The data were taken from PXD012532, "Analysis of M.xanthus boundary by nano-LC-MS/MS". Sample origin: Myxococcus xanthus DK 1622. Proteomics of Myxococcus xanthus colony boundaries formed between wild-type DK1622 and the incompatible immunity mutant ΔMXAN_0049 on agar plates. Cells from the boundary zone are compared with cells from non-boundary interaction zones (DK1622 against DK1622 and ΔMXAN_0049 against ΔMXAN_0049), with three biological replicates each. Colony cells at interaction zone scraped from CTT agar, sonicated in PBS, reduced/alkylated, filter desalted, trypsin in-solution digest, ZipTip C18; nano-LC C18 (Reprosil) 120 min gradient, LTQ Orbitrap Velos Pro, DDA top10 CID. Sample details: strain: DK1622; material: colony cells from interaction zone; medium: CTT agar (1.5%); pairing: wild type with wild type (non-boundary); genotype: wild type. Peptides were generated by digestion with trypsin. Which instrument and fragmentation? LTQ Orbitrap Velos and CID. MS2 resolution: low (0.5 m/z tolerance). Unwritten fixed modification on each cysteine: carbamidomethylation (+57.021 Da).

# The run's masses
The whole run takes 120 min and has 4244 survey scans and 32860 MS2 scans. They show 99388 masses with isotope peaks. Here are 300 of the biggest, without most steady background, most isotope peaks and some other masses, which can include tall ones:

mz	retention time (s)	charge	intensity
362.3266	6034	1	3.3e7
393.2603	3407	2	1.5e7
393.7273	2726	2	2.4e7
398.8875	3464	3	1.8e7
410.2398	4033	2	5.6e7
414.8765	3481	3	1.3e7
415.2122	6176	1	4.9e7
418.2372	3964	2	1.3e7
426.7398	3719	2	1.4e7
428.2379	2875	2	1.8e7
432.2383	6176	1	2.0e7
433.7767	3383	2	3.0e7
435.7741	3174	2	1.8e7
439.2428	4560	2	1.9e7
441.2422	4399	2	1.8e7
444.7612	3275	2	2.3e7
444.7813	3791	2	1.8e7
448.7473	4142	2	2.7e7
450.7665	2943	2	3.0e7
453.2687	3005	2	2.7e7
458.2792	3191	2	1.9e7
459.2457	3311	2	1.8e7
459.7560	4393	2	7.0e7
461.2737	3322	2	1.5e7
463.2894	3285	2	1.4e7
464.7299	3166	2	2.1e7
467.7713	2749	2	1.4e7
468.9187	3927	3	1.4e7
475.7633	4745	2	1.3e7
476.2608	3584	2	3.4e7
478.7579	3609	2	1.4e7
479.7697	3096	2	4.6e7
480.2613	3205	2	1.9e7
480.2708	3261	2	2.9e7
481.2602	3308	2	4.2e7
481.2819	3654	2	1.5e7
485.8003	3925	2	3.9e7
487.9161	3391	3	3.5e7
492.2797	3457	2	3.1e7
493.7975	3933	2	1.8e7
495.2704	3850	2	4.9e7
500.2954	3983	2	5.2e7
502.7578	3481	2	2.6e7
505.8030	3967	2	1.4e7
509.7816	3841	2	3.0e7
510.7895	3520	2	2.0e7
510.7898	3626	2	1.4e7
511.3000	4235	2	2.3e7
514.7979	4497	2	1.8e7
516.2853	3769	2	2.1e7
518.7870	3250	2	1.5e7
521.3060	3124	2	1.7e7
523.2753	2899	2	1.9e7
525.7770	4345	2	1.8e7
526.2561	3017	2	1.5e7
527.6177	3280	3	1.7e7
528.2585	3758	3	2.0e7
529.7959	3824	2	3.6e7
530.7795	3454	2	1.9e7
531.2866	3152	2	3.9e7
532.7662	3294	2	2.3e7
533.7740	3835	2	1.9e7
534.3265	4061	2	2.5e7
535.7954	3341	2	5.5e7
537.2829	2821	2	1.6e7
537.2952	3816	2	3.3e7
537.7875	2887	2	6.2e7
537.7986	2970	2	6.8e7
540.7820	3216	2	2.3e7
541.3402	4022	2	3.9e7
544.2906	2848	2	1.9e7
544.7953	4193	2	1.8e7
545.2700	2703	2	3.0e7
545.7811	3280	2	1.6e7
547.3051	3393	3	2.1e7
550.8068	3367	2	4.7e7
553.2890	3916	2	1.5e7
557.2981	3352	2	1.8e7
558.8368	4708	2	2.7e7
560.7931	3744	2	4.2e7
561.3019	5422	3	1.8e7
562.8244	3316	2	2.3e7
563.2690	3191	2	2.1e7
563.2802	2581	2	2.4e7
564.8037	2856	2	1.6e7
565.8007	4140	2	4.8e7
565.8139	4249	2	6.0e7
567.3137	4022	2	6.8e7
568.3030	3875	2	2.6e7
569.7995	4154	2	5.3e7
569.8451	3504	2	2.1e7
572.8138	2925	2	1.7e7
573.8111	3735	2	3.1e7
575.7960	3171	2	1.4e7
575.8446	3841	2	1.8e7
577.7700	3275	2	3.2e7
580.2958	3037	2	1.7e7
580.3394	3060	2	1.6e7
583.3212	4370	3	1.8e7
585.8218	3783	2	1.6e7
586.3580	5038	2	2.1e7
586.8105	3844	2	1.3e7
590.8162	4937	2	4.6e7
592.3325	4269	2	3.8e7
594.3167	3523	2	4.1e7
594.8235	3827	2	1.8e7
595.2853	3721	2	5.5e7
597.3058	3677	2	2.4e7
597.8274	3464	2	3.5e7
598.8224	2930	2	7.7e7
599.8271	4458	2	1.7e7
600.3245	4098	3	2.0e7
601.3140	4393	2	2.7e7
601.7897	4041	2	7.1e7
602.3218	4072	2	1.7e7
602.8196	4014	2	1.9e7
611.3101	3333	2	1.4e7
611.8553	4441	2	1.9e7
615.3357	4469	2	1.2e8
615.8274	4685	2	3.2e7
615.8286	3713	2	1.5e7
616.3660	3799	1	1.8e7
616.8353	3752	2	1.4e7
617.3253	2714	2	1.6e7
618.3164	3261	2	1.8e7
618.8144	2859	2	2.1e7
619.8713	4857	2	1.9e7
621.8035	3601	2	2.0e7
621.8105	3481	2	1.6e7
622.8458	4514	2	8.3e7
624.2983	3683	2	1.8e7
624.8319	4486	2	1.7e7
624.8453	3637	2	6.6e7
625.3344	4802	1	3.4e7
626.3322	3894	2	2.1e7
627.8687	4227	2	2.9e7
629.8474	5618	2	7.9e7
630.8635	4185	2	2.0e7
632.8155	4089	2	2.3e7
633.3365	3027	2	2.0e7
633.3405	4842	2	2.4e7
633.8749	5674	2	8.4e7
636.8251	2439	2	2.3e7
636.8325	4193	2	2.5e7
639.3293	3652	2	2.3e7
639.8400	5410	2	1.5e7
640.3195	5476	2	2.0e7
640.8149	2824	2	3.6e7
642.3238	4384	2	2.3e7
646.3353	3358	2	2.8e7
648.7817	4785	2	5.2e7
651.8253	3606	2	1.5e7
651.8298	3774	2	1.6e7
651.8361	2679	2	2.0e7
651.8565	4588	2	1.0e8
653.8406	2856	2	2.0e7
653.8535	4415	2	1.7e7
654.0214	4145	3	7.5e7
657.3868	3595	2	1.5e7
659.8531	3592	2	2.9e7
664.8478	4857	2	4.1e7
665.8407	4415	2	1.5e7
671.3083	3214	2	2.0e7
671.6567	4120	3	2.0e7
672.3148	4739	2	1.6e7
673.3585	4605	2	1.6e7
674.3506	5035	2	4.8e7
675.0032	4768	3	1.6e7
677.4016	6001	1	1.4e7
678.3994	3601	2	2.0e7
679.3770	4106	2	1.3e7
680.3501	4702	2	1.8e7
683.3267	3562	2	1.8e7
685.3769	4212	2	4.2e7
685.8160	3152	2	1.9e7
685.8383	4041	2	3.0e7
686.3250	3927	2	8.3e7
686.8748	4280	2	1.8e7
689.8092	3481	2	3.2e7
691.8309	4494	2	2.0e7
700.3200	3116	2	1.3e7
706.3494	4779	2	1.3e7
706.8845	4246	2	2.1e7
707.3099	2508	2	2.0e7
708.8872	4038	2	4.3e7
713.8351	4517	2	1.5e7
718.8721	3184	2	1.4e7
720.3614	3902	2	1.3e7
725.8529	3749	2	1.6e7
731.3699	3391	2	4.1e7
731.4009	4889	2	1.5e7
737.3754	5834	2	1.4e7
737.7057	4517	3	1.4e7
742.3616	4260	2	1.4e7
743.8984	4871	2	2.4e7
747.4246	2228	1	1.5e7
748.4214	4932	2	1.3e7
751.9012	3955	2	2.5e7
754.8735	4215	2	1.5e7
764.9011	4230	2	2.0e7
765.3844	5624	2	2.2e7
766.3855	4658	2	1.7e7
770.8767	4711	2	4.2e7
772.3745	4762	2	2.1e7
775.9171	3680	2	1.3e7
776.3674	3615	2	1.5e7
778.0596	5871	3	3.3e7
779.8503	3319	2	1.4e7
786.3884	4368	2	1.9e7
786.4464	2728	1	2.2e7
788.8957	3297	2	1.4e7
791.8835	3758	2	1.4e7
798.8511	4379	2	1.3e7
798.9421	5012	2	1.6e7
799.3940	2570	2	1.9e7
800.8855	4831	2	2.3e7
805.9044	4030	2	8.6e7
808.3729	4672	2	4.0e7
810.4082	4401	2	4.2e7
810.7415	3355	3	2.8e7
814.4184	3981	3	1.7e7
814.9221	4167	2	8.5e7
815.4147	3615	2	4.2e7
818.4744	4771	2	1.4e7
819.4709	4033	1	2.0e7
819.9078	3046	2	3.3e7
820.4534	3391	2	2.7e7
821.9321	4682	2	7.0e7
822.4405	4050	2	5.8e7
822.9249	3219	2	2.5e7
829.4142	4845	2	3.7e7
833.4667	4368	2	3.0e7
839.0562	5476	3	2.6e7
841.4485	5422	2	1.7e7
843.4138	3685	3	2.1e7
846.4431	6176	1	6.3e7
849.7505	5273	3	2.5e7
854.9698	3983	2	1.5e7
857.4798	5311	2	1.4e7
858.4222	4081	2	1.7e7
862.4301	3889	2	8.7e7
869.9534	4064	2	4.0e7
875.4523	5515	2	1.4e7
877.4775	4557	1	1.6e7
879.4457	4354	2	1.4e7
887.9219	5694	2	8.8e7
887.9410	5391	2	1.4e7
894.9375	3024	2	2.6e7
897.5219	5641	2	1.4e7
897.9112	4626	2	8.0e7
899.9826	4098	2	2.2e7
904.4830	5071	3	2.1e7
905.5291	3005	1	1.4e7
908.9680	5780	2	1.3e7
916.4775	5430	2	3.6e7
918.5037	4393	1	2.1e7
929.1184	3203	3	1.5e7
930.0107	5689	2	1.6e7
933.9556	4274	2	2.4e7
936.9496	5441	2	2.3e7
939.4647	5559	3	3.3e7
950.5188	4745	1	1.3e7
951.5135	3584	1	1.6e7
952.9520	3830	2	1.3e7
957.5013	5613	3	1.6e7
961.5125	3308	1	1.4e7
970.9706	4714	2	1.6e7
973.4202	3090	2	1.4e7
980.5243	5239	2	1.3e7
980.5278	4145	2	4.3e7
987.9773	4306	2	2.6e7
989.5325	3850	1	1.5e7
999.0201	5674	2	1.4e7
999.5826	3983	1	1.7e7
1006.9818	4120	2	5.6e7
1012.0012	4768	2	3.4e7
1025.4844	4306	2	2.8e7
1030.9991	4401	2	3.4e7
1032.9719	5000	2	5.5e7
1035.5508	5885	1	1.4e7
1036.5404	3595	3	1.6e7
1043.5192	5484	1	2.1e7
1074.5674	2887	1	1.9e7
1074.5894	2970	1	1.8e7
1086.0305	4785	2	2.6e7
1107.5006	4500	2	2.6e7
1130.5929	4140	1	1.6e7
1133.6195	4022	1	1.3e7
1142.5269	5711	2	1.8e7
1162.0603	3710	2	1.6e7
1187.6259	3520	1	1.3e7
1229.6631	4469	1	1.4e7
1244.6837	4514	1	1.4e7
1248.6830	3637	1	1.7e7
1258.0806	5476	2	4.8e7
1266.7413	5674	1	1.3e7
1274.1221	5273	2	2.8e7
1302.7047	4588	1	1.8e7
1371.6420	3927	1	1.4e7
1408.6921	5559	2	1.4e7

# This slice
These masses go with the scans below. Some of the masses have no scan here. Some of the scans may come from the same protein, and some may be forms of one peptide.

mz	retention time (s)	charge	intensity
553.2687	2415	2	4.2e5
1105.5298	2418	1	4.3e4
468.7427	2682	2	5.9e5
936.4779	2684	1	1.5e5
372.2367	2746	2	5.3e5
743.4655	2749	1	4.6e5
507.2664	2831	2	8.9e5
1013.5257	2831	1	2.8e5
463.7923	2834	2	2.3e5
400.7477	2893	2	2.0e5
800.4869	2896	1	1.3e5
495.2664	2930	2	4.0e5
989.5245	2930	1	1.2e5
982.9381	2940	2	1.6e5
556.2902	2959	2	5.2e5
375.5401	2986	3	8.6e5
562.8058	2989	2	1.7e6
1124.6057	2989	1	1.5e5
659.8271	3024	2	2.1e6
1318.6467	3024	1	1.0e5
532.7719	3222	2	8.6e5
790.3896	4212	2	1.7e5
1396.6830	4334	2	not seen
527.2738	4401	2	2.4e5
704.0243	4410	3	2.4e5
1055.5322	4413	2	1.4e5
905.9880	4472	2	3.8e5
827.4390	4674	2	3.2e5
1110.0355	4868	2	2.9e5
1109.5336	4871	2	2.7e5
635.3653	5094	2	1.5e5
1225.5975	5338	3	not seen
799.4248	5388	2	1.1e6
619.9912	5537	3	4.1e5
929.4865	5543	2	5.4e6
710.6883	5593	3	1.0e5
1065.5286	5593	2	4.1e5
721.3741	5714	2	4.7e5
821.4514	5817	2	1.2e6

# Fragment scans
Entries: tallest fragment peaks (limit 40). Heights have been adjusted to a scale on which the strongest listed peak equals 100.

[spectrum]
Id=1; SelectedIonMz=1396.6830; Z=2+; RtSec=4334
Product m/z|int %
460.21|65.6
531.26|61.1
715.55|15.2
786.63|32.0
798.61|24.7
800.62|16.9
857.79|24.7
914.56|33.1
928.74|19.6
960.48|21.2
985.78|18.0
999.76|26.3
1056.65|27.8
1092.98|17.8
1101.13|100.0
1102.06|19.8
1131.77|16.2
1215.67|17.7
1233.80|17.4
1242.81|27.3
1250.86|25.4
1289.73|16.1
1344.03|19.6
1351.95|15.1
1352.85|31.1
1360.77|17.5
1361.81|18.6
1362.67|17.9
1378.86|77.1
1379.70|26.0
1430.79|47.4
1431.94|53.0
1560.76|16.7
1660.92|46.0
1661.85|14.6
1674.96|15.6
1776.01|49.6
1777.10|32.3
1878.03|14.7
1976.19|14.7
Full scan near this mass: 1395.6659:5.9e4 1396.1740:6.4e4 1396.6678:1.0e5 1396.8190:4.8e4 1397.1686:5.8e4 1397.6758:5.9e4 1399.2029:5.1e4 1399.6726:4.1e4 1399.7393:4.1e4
First choice: AYAVADPQSLDTESTGEAAQAALAPTSR with an M+1 precursor
Confidence: 0.99
Other candidates: -
Annotation:
- 460.21: y4
- 531.26: y5
- 715.55: y7
- 786.63: y8
- 798.61: b8-H2O
- 914.56: y9
- 985.78: y10
- 999.76: b10-NH3
- 1056.65: y11
- 1101.13: y22²⁺
- 1131.77: b11
- 1215.67: b12-NH3
- 1242.81: y13
- 1344.03: y14
- 1351.95: y27-H2O²⁺
- 1360.77: y27²⁺
- 1361.81: b13
- 1362.67: b13+i
- 1430.79: y15
- 1660.92: y17
- 1661.85: y17+i
- 1776.01: y18
- 1777.10: y18+i
- 1878.03: b19
- 1976.19: y20

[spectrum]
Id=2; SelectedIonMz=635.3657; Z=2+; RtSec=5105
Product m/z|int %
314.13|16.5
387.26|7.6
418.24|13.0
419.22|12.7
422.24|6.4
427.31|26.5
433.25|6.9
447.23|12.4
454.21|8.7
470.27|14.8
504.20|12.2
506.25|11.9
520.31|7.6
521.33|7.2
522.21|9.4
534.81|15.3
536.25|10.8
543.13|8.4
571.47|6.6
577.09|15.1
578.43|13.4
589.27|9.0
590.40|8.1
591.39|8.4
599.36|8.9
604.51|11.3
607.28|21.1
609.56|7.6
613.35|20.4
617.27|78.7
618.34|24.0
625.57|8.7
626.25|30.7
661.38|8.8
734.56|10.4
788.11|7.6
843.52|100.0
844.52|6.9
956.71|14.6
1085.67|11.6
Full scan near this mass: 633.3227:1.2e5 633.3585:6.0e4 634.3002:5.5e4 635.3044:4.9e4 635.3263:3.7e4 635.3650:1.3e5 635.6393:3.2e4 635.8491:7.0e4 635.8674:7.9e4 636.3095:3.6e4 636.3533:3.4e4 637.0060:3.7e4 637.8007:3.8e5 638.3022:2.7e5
First choice: LAELPEMVVLR
Confidence: 0.99
Other candidates: -
Annotation:
- 314.13: b3
- 387.26: y3
- 422.24: y7²⁺
- 427.31: b4
- 506.25: b5-H2O
- 617.27: y5
- 618.34: y5+i
- 626.25: p-H2O²⁺
- 843.52: y7
- 844.52: y7+i
- 956.71: y8
- 1085.67: y9

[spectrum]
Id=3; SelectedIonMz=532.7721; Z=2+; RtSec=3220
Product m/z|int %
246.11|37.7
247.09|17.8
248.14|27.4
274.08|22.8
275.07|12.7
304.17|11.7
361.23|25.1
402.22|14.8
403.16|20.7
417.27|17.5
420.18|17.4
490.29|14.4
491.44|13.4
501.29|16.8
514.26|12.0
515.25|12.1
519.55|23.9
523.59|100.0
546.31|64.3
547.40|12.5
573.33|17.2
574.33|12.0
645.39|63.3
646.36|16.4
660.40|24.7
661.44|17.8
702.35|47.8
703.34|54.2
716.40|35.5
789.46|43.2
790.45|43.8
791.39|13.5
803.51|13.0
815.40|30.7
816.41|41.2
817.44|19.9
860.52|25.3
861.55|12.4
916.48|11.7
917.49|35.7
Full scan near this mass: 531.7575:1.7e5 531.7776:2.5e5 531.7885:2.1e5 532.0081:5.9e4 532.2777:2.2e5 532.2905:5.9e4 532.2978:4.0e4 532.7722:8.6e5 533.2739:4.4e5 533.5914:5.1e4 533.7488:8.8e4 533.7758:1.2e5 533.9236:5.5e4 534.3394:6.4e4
First choice: FGGSAVELER
Confidence: 0.99
Other candidates: -
Annotation:
- 304.17: y2
- 402.22: b5-H2O or y7²⁺
- 417.27: y3
- 420.18: b5
- 501.29: b6-H2O
- 523.59: p-H2O²⁺
- 546.31: y4
- 547.40: y4+i
- 645.39: y5
- 646.36: y5+i
- 716.40: y6
- 803.51: y7
- 860.52: y8
- 861.55: y8+i
- 917.49: y9

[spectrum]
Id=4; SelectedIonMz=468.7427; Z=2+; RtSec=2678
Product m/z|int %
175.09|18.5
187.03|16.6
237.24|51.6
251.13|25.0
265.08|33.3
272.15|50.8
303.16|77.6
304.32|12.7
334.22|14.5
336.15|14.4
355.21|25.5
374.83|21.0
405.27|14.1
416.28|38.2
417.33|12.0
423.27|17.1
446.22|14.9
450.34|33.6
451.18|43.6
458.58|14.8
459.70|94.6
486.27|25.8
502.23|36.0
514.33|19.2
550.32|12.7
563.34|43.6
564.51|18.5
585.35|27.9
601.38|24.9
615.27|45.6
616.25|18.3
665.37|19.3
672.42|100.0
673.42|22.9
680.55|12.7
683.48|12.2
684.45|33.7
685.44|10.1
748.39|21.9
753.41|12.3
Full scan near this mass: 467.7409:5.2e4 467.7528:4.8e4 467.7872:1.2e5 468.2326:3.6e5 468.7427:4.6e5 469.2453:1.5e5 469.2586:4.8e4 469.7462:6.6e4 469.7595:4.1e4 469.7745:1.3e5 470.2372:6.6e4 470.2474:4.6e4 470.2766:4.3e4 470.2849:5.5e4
First choice: STYVVDPR
Confidence: 0.95
Other candidates: -
Annotation:
- 175.09: y1
- 272.15: y2
- 334.22: b3-H2O
- 374.83: y6²⁺
- 423.27: a4
- 451.18: b4
- 459.70: p-H2O²⁺
- 486.27: y4
- 550.32: b5
- 585.35: y5
- 665.37: b6
- 748.39: y6

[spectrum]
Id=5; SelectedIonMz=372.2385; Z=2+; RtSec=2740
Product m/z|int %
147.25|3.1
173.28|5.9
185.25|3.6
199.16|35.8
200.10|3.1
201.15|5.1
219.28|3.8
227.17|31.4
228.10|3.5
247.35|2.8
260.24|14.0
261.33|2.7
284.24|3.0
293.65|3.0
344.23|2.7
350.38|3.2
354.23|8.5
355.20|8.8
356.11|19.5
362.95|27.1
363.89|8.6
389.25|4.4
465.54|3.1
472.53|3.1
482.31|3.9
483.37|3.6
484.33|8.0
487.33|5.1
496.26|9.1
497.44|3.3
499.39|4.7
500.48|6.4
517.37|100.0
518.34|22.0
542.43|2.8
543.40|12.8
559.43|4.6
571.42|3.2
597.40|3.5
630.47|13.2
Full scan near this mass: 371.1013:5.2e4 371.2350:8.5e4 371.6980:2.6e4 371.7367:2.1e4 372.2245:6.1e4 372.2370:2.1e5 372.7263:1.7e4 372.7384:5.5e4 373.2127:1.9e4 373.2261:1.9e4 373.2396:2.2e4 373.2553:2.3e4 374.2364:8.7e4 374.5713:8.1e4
First choice: ILAGELK
Confidence: 0.98
Other candidates: -
Annotation:
- 147.25: y1
- 199.16: a2
- 227.17: b2
- 260.24: y2
- 355.20: b4
- 389.25: y3
- 484.33: b5
- 499.39: y5-H2O
- 517.37: y5
- 518.34: y5+i
- 597.40: b6
- 630.47: y6

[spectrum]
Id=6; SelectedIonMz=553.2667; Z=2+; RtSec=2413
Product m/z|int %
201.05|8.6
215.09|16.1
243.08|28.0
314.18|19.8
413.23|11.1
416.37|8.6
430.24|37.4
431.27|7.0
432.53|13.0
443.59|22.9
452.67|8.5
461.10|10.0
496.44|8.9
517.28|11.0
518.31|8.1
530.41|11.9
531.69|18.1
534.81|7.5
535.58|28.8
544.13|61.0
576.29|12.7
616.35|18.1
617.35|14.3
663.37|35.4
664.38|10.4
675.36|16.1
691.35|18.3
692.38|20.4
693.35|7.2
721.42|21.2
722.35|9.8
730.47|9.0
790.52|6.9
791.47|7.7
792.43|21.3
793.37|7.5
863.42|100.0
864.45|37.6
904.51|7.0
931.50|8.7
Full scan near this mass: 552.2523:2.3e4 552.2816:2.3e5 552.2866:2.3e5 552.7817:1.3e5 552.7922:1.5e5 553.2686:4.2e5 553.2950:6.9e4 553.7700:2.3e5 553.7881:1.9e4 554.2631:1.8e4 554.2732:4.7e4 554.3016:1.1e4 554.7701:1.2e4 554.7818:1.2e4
First choice: LEAESCQIR
Confidence: 0.99
Other candidates: -
Annotation:
- 215.09: a2
- 243.08: b2
- 314.18: b3
- 416.37: y3
- 432.53: y7²⁺
- 530.41: b5
- 544.13: p-H2O²⁺
- 576.29: y4
- 663.37: y5
- 664.38: y5+i
- 792.43: y6
- 793.37: y6+i
- 863.42: y7
- 864.45: y7+i
- 931.50: b8

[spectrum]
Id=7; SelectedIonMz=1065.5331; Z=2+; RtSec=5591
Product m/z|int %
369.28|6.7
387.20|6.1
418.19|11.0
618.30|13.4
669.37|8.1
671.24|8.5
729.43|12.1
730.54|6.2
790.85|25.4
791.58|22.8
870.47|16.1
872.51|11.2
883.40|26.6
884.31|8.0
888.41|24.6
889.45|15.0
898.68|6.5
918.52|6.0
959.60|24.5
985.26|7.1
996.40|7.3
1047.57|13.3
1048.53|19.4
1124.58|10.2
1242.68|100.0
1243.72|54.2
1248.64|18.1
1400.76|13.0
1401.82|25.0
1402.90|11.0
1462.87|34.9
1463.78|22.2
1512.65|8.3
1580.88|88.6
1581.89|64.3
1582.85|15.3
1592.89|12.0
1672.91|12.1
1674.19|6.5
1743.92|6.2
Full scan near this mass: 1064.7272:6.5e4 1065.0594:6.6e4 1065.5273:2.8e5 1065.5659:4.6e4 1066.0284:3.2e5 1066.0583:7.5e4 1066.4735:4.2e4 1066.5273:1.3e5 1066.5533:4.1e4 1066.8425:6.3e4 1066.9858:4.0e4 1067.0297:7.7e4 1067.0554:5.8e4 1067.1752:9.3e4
First choice: EWAYPQLPAEDIVSLGEGR
Confidence: 0.90
Other candidates: -
Annotation:
- 369.28: b3-H2O
- 387.20: b3
- 418.19: y4
- 618.30: y6
- 669.37: y13-H2O²⁺
- 790.85: y15²⁺
- 870.47: b7-H2O
- 872.51: y16²⁺
- 888.41: b7
- 889.45: b7+i
- 985.26: b8
- 1242.68: y12
- 1243.72: y12+i
- 1512.65: b13
- 1580.88: y15
- 1581.89: y15+i
- 1743.92: y16

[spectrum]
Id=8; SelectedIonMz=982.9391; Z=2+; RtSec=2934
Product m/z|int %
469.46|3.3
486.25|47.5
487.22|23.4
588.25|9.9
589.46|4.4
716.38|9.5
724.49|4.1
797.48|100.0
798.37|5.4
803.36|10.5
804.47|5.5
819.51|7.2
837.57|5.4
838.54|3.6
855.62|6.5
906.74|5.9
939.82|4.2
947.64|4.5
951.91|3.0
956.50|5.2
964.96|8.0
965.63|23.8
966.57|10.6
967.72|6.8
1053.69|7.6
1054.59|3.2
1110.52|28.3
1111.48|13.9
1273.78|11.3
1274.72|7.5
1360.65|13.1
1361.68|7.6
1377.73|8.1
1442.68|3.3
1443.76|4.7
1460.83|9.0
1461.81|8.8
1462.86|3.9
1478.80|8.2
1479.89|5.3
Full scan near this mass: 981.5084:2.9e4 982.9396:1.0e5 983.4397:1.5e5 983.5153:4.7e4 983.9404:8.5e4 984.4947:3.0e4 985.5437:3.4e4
First choice: ISDSTTSYGSYSGATPNEK
Confidence: 0.99
Other candidates: -
Annotation:
- 469.46: y4-H2O
- 486.25: b5-H2O
- 588.25: y5
- 716.38: y7
- 803.36: y8
- 804.47: y8+i
- 837.57: b8-H2O
- 838.54: b8-H2O+i
- 855.62: b8
- 1053.69: y10
- 1054.59: y10+i
- 1110.52: y11
- 1111.48: y11+i
- 1273.78: y12
- 1274.72: y12+i
- 1360.65: y13
- 1361.68: y13+i
- 1377.73: b14
- 1443.76: y14-H2O
- 1460.83: b15-H2O
- 1478.80: b15
- 1479.89: b15+i

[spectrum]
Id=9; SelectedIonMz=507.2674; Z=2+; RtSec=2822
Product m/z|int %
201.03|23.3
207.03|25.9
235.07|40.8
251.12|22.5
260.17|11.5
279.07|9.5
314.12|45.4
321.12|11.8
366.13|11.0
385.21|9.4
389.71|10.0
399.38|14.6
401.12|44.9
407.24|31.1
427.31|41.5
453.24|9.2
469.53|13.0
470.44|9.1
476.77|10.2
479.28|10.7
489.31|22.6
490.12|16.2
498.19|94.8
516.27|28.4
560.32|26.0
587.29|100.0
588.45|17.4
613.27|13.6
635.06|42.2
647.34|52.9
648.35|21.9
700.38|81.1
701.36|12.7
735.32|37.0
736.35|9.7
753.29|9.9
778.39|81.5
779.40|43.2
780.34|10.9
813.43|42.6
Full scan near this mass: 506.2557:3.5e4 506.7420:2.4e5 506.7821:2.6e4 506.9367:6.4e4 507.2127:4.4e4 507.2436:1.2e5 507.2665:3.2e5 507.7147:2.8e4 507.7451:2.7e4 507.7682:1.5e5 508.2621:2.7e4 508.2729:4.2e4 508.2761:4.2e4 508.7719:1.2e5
First choice: AEIIADPER
Confidence: 0.99
Other candidates: -
Annotation:
- 201.03: b2
- 314.12: b3
- 401.12: y3
- 407.24: y7²⁺
- 427.31: b4
- 498.19: p-H2O²⁺
- 516.27: y4
- 587.29: y5
- 588.45: y5+i
- 613.27: b6
- 700.38: y6
- 701.36: y6+i
- 813.43: y7

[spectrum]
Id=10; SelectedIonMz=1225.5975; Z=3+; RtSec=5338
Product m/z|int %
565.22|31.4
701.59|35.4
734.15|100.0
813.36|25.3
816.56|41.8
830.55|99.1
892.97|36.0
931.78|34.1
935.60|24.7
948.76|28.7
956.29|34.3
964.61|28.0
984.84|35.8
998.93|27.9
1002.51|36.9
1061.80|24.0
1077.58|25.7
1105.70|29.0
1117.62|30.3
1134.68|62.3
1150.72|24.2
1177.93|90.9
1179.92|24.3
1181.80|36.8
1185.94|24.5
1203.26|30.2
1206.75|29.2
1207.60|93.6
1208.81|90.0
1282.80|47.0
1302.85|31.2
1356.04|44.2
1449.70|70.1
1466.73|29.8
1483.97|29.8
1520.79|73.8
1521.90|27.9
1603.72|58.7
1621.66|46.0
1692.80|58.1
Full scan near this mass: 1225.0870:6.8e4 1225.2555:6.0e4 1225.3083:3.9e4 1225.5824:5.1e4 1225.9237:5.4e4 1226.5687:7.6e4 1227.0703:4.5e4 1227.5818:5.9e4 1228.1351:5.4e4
First choice: VEVDDEYLEQVSGGELQ[Deamidated]GMQPPSPTHLAYLQSR with an M+1 precursor
Confidence: 0.35
Other candidates: VEVDDEYLEQVSGGELQGMQ[Deamidated]PPSPTHLAYLQSR with an M+1 precursor - 0.30; VEVDDEYLEQVSGGELQGMQPPSPTHLAYLQSR with an M+2 precursor - 0.10
The extra dalton could be deamidation or an isotope peak.
Annotation, assuming the first:
- 734.15: y13²⁺
- 956.29: y17²⁺
- 1077.58: y19²⁺
- 1134.68: y21²⁺
- 1177.93: y22²⁺
- 1185.94: y10
- 1356.04: y25²⁺
- 1466.73: y13
- 1520.79: b14
- 1521.90: b14+i

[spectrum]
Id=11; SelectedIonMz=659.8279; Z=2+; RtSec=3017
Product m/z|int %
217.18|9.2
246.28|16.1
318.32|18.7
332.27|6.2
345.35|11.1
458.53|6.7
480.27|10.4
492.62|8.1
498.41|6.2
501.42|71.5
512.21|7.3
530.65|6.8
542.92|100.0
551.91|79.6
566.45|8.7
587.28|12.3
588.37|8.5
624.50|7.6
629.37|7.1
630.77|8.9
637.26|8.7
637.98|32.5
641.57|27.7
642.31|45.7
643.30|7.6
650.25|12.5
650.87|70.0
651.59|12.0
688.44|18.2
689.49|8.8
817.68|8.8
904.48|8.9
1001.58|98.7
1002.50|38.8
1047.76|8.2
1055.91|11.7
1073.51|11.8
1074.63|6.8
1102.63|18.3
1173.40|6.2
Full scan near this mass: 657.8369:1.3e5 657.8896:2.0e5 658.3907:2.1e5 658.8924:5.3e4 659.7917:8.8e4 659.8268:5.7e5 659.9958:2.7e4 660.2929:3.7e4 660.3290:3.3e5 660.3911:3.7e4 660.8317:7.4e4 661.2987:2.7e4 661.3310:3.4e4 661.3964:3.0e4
First choice: TDTPSETELVAR
Confidence: 0.99
Other candidates: -
Annotation:
- 217.18: b2
- 246.28: y2
- 318.32: b3
- 345.35: y3
- 458.53: y4
- 501.42: y9²⁺
- 542.92: y10-H2O²⁺
- 551.91: y10²⁺
- 587.28: y5
- 650.87: p-H2O²⁺
- 688.44: y6
- 689.49: y6+i
- 817.68: y7
- 904.48: y8
- 1001.58: y9
- 1002.50: y9+i
- 1073.51: b10
- 1074.63: b10+i
- 1102.63: y10

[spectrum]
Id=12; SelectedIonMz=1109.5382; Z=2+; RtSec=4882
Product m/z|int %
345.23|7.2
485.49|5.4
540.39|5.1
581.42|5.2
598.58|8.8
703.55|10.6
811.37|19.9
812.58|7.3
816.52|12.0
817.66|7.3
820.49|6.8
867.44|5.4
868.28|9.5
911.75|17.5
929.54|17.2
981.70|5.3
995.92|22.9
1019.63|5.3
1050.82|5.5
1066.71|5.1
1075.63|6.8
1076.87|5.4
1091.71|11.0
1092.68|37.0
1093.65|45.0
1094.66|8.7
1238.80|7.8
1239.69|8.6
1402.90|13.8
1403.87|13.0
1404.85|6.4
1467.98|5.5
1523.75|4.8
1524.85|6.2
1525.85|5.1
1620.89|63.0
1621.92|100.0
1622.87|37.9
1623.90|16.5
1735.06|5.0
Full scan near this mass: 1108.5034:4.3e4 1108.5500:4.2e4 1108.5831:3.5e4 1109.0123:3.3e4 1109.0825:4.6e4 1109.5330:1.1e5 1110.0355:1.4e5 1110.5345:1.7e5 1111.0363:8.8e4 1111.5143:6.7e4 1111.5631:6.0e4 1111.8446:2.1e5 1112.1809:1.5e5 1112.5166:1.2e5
First choice: LDAGQLPGPMGYSDLYEHVR
Confidence: 0.90
Other candidates: -
Annotation:
- 485.49: b5
- 540.39: y4
- 581.42: b6-NH3
- 598.58: b6
- 703.55: y5
- 811.37: y14²⁺
- 816.52: y6
- 817.66: y6+i
- 995.92: y18²⁺
- 1019.63: b11-H2O
- 1238.80: y10
- 1402.90: b14
- 1403.87: b14+i
- 1523.75: y13
- 1620.89: y14

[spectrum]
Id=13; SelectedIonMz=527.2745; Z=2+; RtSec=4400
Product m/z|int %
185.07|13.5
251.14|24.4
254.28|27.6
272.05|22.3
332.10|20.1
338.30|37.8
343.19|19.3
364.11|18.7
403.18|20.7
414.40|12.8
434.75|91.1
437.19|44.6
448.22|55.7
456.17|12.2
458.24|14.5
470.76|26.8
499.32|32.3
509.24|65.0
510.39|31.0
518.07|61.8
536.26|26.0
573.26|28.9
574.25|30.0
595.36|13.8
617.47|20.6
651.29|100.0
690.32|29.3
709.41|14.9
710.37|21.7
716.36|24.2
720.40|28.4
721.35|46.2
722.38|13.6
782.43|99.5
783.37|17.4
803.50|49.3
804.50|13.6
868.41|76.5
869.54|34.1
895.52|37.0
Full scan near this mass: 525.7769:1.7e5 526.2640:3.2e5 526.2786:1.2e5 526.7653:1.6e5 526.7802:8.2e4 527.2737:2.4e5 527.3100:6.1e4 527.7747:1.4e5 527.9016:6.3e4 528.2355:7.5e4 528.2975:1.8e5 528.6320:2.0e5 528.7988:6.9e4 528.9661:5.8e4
First choice: ASLMDVVYR
Confidence: 0.99
Other candidates: -
Annotation:
- 254.28: b3-H2O
- 272.05: b3
- 338.30: y2
- 403.18: b4
- 437.19: y3
- 448.22: y7²⁺
- 536.26: y4
- 617.47: b6
- 651.29: y5
- 716.36: b7
- 782.43: y6
- 783.37: y6+i
- 895.52: y7

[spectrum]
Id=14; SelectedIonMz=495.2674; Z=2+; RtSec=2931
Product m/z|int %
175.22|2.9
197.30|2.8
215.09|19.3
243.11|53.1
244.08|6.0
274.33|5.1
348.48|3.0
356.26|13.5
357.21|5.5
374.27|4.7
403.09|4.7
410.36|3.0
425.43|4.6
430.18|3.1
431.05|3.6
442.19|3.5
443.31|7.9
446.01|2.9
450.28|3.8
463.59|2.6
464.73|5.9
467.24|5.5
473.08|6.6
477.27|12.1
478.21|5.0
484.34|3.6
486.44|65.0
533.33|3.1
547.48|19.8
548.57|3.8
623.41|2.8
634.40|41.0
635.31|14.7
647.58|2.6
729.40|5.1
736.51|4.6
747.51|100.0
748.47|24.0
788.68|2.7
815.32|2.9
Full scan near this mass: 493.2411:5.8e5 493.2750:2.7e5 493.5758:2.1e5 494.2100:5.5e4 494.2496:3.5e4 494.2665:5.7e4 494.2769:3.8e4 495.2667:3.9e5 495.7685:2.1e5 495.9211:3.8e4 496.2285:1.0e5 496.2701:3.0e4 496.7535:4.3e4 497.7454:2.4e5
First choice: LELSGSEVR
Confidence: 0.99
Other candidates: -
Annotation:
- 175.22: y1
- 215.09: a2
- 243.11: b2
- 356.26: b3
- 374.27: y7²⁺
- 425.43: b4-H2O
- 443.31: b4
- 486.44: p-H2O²⁺
- 547.48: y5
- 548.57: y5+i
- 634.40: y6
- 635.31: y6+i
- 729.40: y7-H2O
- 747.51: y7
- 748.47: y7+i

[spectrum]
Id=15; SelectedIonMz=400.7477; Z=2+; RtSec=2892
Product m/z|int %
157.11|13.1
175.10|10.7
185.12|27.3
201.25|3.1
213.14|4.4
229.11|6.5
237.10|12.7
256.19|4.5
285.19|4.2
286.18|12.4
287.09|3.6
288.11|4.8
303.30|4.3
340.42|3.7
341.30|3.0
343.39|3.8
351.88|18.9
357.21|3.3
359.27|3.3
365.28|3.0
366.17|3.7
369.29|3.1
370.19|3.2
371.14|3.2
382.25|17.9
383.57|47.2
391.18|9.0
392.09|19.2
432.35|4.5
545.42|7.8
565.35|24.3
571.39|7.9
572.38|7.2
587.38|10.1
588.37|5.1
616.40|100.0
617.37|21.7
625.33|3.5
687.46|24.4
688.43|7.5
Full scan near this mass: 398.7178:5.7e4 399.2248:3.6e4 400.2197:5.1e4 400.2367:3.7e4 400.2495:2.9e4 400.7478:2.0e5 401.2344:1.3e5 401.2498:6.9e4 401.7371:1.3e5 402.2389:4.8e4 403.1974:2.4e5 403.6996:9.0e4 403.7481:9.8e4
First choice: IAALEGVK
Confidence: 0.85
Other candidates: -
Annotation:
- 157.11: a2
- 185.12: b2
- 229.11: y2-NH3
- 256.19: b3
- 285.19: y3-H2O
- 286.18: y3-NH3
- 303.30: y3
- 369.29: b4
- 392.09: p-H2O²⁺
- 432.35: y4
- 545.42: y5
- 616.40: y6
- 617.37: y6+i
- 687.46: y7
- 688.43: y7+i

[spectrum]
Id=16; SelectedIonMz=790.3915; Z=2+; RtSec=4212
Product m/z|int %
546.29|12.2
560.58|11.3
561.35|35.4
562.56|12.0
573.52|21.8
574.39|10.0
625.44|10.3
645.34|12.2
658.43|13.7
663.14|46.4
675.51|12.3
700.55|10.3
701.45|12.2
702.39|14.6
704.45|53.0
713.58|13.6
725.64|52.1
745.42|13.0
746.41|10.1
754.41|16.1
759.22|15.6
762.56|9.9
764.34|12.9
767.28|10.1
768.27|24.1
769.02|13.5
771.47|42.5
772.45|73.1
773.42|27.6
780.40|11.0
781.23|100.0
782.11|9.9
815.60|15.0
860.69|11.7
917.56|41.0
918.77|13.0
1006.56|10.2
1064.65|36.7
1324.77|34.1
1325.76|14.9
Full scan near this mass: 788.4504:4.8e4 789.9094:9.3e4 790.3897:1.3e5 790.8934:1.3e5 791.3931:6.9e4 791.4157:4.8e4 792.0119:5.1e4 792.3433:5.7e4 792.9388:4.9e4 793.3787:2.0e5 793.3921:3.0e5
Relative to scan 3, this peptide measures about 515.24 Da heavier. Shared peaks include scan 3's y4, y8 and y9.
First choice: PGTPYFGGSAVELER
Confidence: 0.99
Other candidates: -
Annotation:
- 546.29: y4
- 645.34: y5 or b6-H2O
- 663.14: y12²⁺ or b6
- 702.39: b7-H2O
- 713.58: y13²⁺
- 781.23: p-H2O²⁺
- 860.69: y8
- 917.56: y9
- 1064.65: y10
- 1324.77: y12
- 1325.76: y12+i

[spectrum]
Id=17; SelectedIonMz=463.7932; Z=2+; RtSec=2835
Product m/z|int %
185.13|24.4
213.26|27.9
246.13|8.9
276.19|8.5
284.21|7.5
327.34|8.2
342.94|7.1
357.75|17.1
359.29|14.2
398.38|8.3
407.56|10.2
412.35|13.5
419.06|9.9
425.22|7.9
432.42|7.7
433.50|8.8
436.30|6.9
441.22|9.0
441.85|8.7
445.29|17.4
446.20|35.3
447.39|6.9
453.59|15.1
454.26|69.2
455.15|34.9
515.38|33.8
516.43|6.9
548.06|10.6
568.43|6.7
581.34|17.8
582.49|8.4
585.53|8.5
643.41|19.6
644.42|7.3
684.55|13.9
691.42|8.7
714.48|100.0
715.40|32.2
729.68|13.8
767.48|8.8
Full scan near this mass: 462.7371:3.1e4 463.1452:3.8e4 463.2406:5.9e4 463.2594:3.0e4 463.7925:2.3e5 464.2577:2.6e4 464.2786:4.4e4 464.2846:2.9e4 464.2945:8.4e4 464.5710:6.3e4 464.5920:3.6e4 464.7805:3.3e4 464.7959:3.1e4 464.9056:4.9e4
First choice: LVAQGVIAR
Confidence: 0.99
Other candidates: -
Annotation:
- 185.13: a2
- 213.26: b2
- 246.13: y2
- 284.21: b3
- 357.75: y7²⁺
- 359.29: y3
- 407.56: y8²⁺
- 412.35: b4
- 515.38: y5
- 516.43: y5+i
- 568.43: b6
- 643.41: y6
- 644.42: y6+i
- 714.48: y7
- 715.40: y7+i

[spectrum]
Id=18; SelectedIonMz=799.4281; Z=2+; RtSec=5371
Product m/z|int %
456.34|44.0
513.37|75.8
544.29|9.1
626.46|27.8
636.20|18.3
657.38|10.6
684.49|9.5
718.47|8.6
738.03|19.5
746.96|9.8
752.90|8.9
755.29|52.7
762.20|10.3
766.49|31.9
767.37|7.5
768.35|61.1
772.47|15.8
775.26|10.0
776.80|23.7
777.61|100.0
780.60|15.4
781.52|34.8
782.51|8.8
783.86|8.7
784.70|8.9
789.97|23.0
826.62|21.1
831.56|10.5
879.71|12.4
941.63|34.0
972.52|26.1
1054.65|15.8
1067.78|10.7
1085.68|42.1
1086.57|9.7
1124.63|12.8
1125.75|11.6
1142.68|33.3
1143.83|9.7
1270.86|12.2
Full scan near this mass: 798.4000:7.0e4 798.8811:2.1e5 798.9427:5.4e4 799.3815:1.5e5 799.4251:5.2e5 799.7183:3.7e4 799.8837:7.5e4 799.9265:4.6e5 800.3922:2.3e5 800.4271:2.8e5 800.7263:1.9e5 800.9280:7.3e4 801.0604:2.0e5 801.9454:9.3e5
First choice: TELEALDAELGPLAR
Confidence: 0.99
Other candidates: -
Annotation:
- 456.34: y4
- 513.37: y5
- 544.29: b5
- 626.46: y6
- 657.38: b6
- 684.49: y13²⁺
- 772.47: b7
- 826.62: y8
- 941.63: y9
- 972.52: b9
- 1054.65: y10
- 1085.68: b10
- 1086.57: b10+i
- 1124.63: b11-H2O
- 1125.75: y11
- 1142.68: b11
- 1143.83: b11+i

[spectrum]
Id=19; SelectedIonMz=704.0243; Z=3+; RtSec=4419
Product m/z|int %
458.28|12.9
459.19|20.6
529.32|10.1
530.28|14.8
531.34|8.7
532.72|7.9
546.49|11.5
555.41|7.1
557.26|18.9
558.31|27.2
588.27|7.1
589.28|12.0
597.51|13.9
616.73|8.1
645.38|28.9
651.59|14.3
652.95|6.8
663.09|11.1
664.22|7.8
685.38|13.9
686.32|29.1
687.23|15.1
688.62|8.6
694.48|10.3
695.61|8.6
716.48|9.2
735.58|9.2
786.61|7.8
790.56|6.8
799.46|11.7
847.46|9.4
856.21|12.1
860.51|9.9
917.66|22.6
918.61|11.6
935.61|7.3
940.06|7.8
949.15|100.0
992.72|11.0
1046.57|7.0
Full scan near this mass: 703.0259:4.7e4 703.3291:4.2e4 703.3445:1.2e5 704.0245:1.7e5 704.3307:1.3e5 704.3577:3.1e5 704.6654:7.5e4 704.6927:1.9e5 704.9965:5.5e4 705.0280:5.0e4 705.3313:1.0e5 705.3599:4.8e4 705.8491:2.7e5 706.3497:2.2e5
Against scan 16, the neutral mass is about 530.28 Da heavier. Recurring here: scan 16's y4, y8 and y9.
First choice: TGPFKPGTPYFGGSAVELER
Confidence: 0.99
Other candidates: -
Annotation:
- 529.32: y4-NH3
- 532.72: y10²⁺
- 546.49: y4
- 588.27: b11-H2O²⁺
- 597.51: b11²⁺
- 645.38: y5
- 663.09: y12²⁺
- 685.38: b7
- 716.48: y6
- 790.56: y15²⁺
- 847.46: b17²⁺
- 860.51: y8
- 917.66: y9
- 918.61: y9+i
- 1046.57: b10

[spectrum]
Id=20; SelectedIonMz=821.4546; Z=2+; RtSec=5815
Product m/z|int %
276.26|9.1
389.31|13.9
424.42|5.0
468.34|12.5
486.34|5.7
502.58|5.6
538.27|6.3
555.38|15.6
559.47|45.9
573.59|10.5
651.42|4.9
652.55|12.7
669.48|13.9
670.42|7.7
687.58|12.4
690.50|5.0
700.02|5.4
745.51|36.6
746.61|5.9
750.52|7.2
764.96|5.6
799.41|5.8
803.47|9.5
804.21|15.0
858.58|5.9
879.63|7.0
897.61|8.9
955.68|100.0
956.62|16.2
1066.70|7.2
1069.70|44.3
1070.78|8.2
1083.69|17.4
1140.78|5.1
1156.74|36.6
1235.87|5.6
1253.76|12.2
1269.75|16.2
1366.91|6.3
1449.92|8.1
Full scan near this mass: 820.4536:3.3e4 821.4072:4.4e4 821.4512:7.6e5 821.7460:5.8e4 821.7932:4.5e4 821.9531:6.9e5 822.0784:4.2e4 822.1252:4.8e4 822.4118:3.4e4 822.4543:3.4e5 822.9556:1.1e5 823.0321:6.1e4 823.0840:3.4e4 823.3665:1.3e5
First choice: AATELSNPIWGLLTR
Confidence: 0.99
Other candidates: -
Annotation:
- 276.26: y2
- 389.31: y3
- 468.34: b5-H2O
- 486.34: b5
- 502.58: y4
- 555.38: b6-H2O
- 559.47: y5
- 669.48: b7-H2O
- 687.58: b7
- 700.02: y12²⁺
- 745.51: y6
- 746.61: y6+i
- 750.52: y13²⁺
- 858.58: y7
- 879.63: b9-H2O
- 897.61: b9
- 955.68: y8
- 956.62: y8+i
- 1066.70: b10-NH3
- 1069.70: y9
- 1070.78: y9+i
- 1083.69: b10
- 1140.78: b11
- 1156.74: y10
- 1235.87: b12-H2O
- 1253.76: b12
- 1269.75: y11
- 1366.91: b13
- 1449.92: b14-H2O

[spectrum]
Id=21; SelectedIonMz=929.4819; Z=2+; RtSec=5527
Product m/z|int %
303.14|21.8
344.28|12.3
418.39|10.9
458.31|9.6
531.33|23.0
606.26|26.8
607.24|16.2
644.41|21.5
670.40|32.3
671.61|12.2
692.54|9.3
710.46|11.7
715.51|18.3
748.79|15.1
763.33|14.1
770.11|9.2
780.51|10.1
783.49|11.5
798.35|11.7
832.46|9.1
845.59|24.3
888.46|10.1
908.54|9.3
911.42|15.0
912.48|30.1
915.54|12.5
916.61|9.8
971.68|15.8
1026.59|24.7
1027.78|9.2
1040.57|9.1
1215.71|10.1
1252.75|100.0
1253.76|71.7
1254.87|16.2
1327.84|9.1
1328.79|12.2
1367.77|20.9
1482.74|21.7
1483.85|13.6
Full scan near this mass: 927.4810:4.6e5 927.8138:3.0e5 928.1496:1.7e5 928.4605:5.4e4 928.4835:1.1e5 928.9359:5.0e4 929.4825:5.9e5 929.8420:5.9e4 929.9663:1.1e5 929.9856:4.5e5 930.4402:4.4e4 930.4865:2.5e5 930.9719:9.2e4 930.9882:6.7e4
First choice: YVIDDPETPLALLDQR
Confidence: 0.99
Other candidates: -
Annotation:
- 303.14: y2
- 418.39: y3
- 531.33: y4
- 606.26: b5
- 644.41: y5
- 715.51: y6
- 832.46: b7
- 908.54: y8-NH3
- 915.54: b8-H2O
- 1026.59: y9
- 1027.78: y9+i
- 1252.75: y11
- 1253.76: y11+i
- 1327.84: b12
- 1367.77: y12
- 1482.74: y13
- 1483.85: y13+i

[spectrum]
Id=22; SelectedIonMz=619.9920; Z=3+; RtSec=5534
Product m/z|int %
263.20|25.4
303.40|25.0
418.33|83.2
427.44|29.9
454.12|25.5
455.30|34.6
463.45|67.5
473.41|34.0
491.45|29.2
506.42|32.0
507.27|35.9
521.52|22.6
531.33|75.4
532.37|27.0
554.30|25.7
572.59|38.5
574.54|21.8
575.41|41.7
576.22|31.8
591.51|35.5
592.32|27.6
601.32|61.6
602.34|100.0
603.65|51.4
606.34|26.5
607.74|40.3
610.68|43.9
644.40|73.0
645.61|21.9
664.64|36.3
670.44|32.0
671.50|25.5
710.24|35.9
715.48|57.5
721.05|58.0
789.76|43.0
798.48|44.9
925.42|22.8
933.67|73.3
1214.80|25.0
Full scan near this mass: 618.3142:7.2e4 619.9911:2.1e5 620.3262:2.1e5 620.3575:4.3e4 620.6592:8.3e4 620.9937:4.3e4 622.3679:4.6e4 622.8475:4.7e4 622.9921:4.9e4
The same neutral mass as scan 21, at another charge and at about the same time. Shared peaks include that scan's b5, y2, y3, y4, y5 and y6.
First choice: YVIDDPETPLALLDQR
Confidence: 0.99
Other candidates: -
Annotation:
- 263.20: b2
- 303.40: y2
- 418.33: y3
- 463.45: y8²⁺
- 491.45: b4
- 531.33: y4
- 532.37: y4+i
- 572.59: b10²⁺
- 606.34: b5
- 607.74: b11²⁺
- 644.40: y5
- 664.64: b12²⁺
- 715.48: y6
- 721.05: b13²⁺
- 798.48: y14²⁺
- 1214.80: b11

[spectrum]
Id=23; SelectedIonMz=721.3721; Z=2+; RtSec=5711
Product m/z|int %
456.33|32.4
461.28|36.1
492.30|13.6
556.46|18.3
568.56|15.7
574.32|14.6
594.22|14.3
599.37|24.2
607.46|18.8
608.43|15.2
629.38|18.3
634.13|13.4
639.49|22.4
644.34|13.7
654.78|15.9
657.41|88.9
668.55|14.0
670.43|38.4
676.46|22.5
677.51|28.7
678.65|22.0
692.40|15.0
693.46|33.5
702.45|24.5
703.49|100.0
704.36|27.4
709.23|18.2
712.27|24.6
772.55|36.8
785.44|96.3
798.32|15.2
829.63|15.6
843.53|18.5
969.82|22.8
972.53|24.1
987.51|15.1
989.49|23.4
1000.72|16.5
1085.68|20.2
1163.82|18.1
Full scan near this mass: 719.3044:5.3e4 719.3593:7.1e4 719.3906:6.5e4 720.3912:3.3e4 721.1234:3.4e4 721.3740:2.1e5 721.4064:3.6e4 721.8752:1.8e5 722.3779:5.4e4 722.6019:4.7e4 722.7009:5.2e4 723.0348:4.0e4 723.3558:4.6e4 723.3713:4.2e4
Relative to scan 18, this peptide measures about 156.11 Da lighter. Shared peaks include scan 18's b6, b7, b9 and b10. Shifted by that mass: that scan's y8 to 670.43 (y7 here), y9 to 785.44 (y8 here).
First choice: TELEALDAELGPLA
Confidence: 0.80
Other candidates: -
Annotation:
- 599.37: y6
- 629.38: a6
- 639.49: b6-H2O
- 657.41: b6
- 670.43: y7
- 772.55: b7
- 785.44: y8
- 843.53: b8
- 972.53: b9
- 1085.68: b10

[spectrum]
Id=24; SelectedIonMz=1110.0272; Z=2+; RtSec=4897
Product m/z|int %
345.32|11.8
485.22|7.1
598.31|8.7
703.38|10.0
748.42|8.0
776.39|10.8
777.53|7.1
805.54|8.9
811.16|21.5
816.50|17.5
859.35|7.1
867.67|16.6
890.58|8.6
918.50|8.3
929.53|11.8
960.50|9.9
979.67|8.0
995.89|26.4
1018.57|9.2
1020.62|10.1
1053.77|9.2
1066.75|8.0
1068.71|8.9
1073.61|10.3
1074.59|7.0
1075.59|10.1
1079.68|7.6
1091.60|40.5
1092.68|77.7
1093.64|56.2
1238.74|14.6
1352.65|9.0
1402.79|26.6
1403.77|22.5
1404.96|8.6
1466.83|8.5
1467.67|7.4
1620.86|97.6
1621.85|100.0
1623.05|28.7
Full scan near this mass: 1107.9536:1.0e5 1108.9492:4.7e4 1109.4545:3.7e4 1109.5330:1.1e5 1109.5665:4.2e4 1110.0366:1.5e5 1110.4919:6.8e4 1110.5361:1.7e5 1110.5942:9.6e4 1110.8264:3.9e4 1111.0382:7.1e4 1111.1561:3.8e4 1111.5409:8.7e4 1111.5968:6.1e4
First choice: LDAGQ[Deamidated]LPGPMGYSDLYEHVR
Confidence: 0.15
Other candidates: LDAGQLPGPMGYSDLYEHVR with an M+1 precursor - 0.15
The extra dalton could be deamidation or an isotope peak.
Annotation, assuming the first:
- 703.38: y5
- 811.16: y14²⁺
- 816.50: y6
- 867.67: y15²⁺
- 960.50: y17²⁺
- 1018.57: y8
- 1020.62: b11-H2O
- 1053.77: y19²⁺
- 1238.74: y10
- 1352.65: y11-NH3
- 1466.83: y12
- 1467.67: y12+i
- 1620.86: y14
- 1621.85: y14+i

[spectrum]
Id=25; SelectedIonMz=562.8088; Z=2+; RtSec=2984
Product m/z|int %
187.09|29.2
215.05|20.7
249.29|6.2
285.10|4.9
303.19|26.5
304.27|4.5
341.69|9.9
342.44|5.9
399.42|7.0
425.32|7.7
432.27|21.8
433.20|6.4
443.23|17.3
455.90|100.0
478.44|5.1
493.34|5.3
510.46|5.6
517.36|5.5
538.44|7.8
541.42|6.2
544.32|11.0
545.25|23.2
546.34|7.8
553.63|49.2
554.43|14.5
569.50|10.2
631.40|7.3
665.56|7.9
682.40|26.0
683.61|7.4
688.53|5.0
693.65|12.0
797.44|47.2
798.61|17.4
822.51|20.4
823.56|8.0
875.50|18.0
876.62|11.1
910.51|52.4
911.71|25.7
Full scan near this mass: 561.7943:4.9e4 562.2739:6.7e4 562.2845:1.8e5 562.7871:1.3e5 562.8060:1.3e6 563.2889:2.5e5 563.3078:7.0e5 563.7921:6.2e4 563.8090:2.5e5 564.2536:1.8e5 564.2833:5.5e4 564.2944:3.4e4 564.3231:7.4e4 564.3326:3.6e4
First choice: TIIDLHEQR
Confidence: 0.99
Other candidates: -
Annotation:
- 187.09: a2
- 215.05: b2
- 303.19: y2
- 341.69: y5²⁺
- 399.42: y6²⁺
- 425.32: b4-H2O
- 432.27: y3
- 433.20: y3+i
- 443.23: b4
- 455.90: y7²⁺
- 538.44: b5-H2O
- 553.63: p-H2O²⁺
- 569.50: y4
- 682.40: y5
- 797.44: y6
- 798.61: y6+i
- 822.51: b7
- 823.56: b7+i
- 910.51: y7
- 911.71: y7+i

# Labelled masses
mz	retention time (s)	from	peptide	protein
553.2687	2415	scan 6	LEAESCQIR	HAD superfamily (Subfamily IG) hydrolase, 5'-nucleotidase (Q1CWL9)
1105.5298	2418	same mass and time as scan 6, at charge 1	LEAESCQIR	HAD superfamily (Subfamily IG) hydrolase, 5'-nucleotidase (Q1CWL9)
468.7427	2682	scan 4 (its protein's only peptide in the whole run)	STYVVDPR	Lipoprotein (Q1D122) (rests on one peptide)
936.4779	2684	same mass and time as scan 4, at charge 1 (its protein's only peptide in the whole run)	STYVVDPR	Lipoprotein (Q1D122) (rests on one peptide)
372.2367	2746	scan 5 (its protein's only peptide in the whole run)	ILAGELK	Thiamine biosynthesis protein ThiF (A0A7Y4MU74) (rests on one peptide)
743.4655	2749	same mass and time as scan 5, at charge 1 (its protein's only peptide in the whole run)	ILAGELK	Thiamine biosynthesis protein ThiF (A0A7Y4MU74) (rests on one peptide)
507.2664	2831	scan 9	AEIIADPER	HAD superfamily (Subfamily IG) hydrolase, 5'-nucleotidase (Q1CWL9)
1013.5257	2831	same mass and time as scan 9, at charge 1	AEIIADPER	HAD superfamily (Subfamily IG) hydrolase, 5'-nucleotidase (Q1CWL9)
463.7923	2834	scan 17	LVAQGVIAR	thrC
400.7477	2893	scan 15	IAALEGVK	-
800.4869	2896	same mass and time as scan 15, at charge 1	IAALEGVK	-
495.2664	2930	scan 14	LELSGSEVR	Uncharacterized protein (Q1D0W3)
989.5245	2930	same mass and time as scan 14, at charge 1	LELSGSEVR	Uncharacterized protein (Q1D0W3)
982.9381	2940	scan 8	ISDSTTSYGSYSGATPNEK	Deoxyhypusine synthase family protein (Q1DBP3)
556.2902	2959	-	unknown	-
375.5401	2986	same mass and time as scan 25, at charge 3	TIIDLHEQR	HAD superfamily (Subfamily IG) hydrolase, 5'-nucleotidase (Q1CWL9)
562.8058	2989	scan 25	TIIDLHEQR	HAD superfamily (Subfamily IG) hydrolase, 5'-nucleotidase (Q1CWL9)
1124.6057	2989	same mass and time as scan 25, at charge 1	TIIDLHEQR	HAD superfamily (Subfamily IG) hydrolase, 5'-nucleotidase (Q1CWL9)
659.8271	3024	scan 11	TDTPSETELVAR	HAD superfamily (Subfamily IG) hydrolase, 5'-nucleotidase (Q1CWL9)
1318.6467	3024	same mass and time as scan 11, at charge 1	TDTPSETELVAR	HAD superfamily (Subfamily IG) hydrolase, 5'-nucleotidase (Q1CWL9)
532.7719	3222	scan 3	FGGSAVELER	HAD superfamily (Subfamily IG) hydrolase, 5'-nucleotidase (Q1CWL9)
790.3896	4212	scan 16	PGTPYFGGSAVELER	HAD superfamily (Subfamily IG) hydrolase, 5'-nucleotidase (Q1CWL9)
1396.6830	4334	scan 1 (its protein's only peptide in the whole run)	AYAVADPQSLDTESTGEAAQAALAPTSR with an M+1 precursor	Lipoprotein (Q1D122) (rests on one peptide)
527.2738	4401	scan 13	ASLMDVVYR	thrC
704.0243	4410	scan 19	TGPFKPGTPYFGGSAVELER	HAD superfamily (Subfamily IG) hydrolase, 5'-nucleotidase (Q1CWL9)
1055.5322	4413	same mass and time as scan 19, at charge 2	TGPFKPGTPYFGGSAVELER	HAD superfamily (Subfamily IG) hydrolase, 5'-nucleotidase (Q1CWL9)
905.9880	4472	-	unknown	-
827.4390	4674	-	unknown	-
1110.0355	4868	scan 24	LDAGQ[Deamidated]LPGPMGYSDLYEHVR (only a guess)	HAD superfamily (Subfamily IG) hydrolase, 5'-nucleotidase (Q1CWL9), if the peptide is right
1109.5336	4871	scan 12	LDAGQLPGPMGYSDLYEHVR	HAD superfamily (Subfamily IG) hydrolase, 5'-nucleotidase (Q1CWL9)
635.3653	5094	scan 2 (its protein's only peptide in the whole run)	LAELPEMVVLR	Uncharacterized protein (Q1DG55) (rests on one peptide)
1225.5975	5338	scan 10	VEVDDEYLEQVSGGELQ[Deamidated]GMQPPSPTHLAYLQSR with an M+1 precursor (only a guess)	Uncharacterized protein (Q1D0W3), if the peptide is right
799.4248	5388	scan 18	TELEALDAELGPLAR	HAD superfamily (Subfamily IG) hydrolase, 5'-nucleotidase (Q1CWL9)
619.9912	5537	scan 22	YVIDDPETPLALLDQR	HAD superfamily (Subfamily IG) hydrolase, 5'-nucleotidase (Q1CWL9)
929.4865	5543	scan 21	YVIDDPETPLALLDQR	HAD superfamily (Subfamily IG) hydrolase, 5'-nucleotidase (Q1CWL9)
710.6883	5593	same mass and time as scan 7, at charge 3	EWAYPQLPAEDIVSLGEGR	thrC
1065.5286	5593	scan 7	EWAYPQLPAEDIVSLGEGR	thrC
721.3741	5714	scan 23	TELEALDAELGPLA (uncertain)	HAD superfamily (Subfamily IG) hydrolase, 5'-nucleotidase (Q1CWL9), if the peptide is right
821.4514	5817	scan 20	AATELSNPIWGLLTR	HAD superfamily (Subfamily IG) hydrolase, 5'-nucleotidase (Q1CWL9)

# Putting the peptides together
- Scans 1 and 4: 2 peptides of Lipoprotein (MXAN_5508, Q1D122). These scans cover residues 52-59 and 72-99 of its 178 residues.
- Scans 3, 6, 9, 11, 12, 16, 18, 19, 20, 21, 22 and 25: 11 peptides of HAD superfamily (Subfamily IG) hydrolase, 5'-nucleotidase (MXAN_7091, Q1CWL9). These scans cover residues 117-125, 148-167, 181-205, 279-298, 363-371, 385-396 and 402-431 of its 502 residues. Scans 23 and 24 may belong here too.
- Scans 7, 13 and 17: 3 peptides of Threonine synthase (thrC, Q1D6W7). These scans cover residues 23-31, 80-98 and 382-390 of its 446 residues.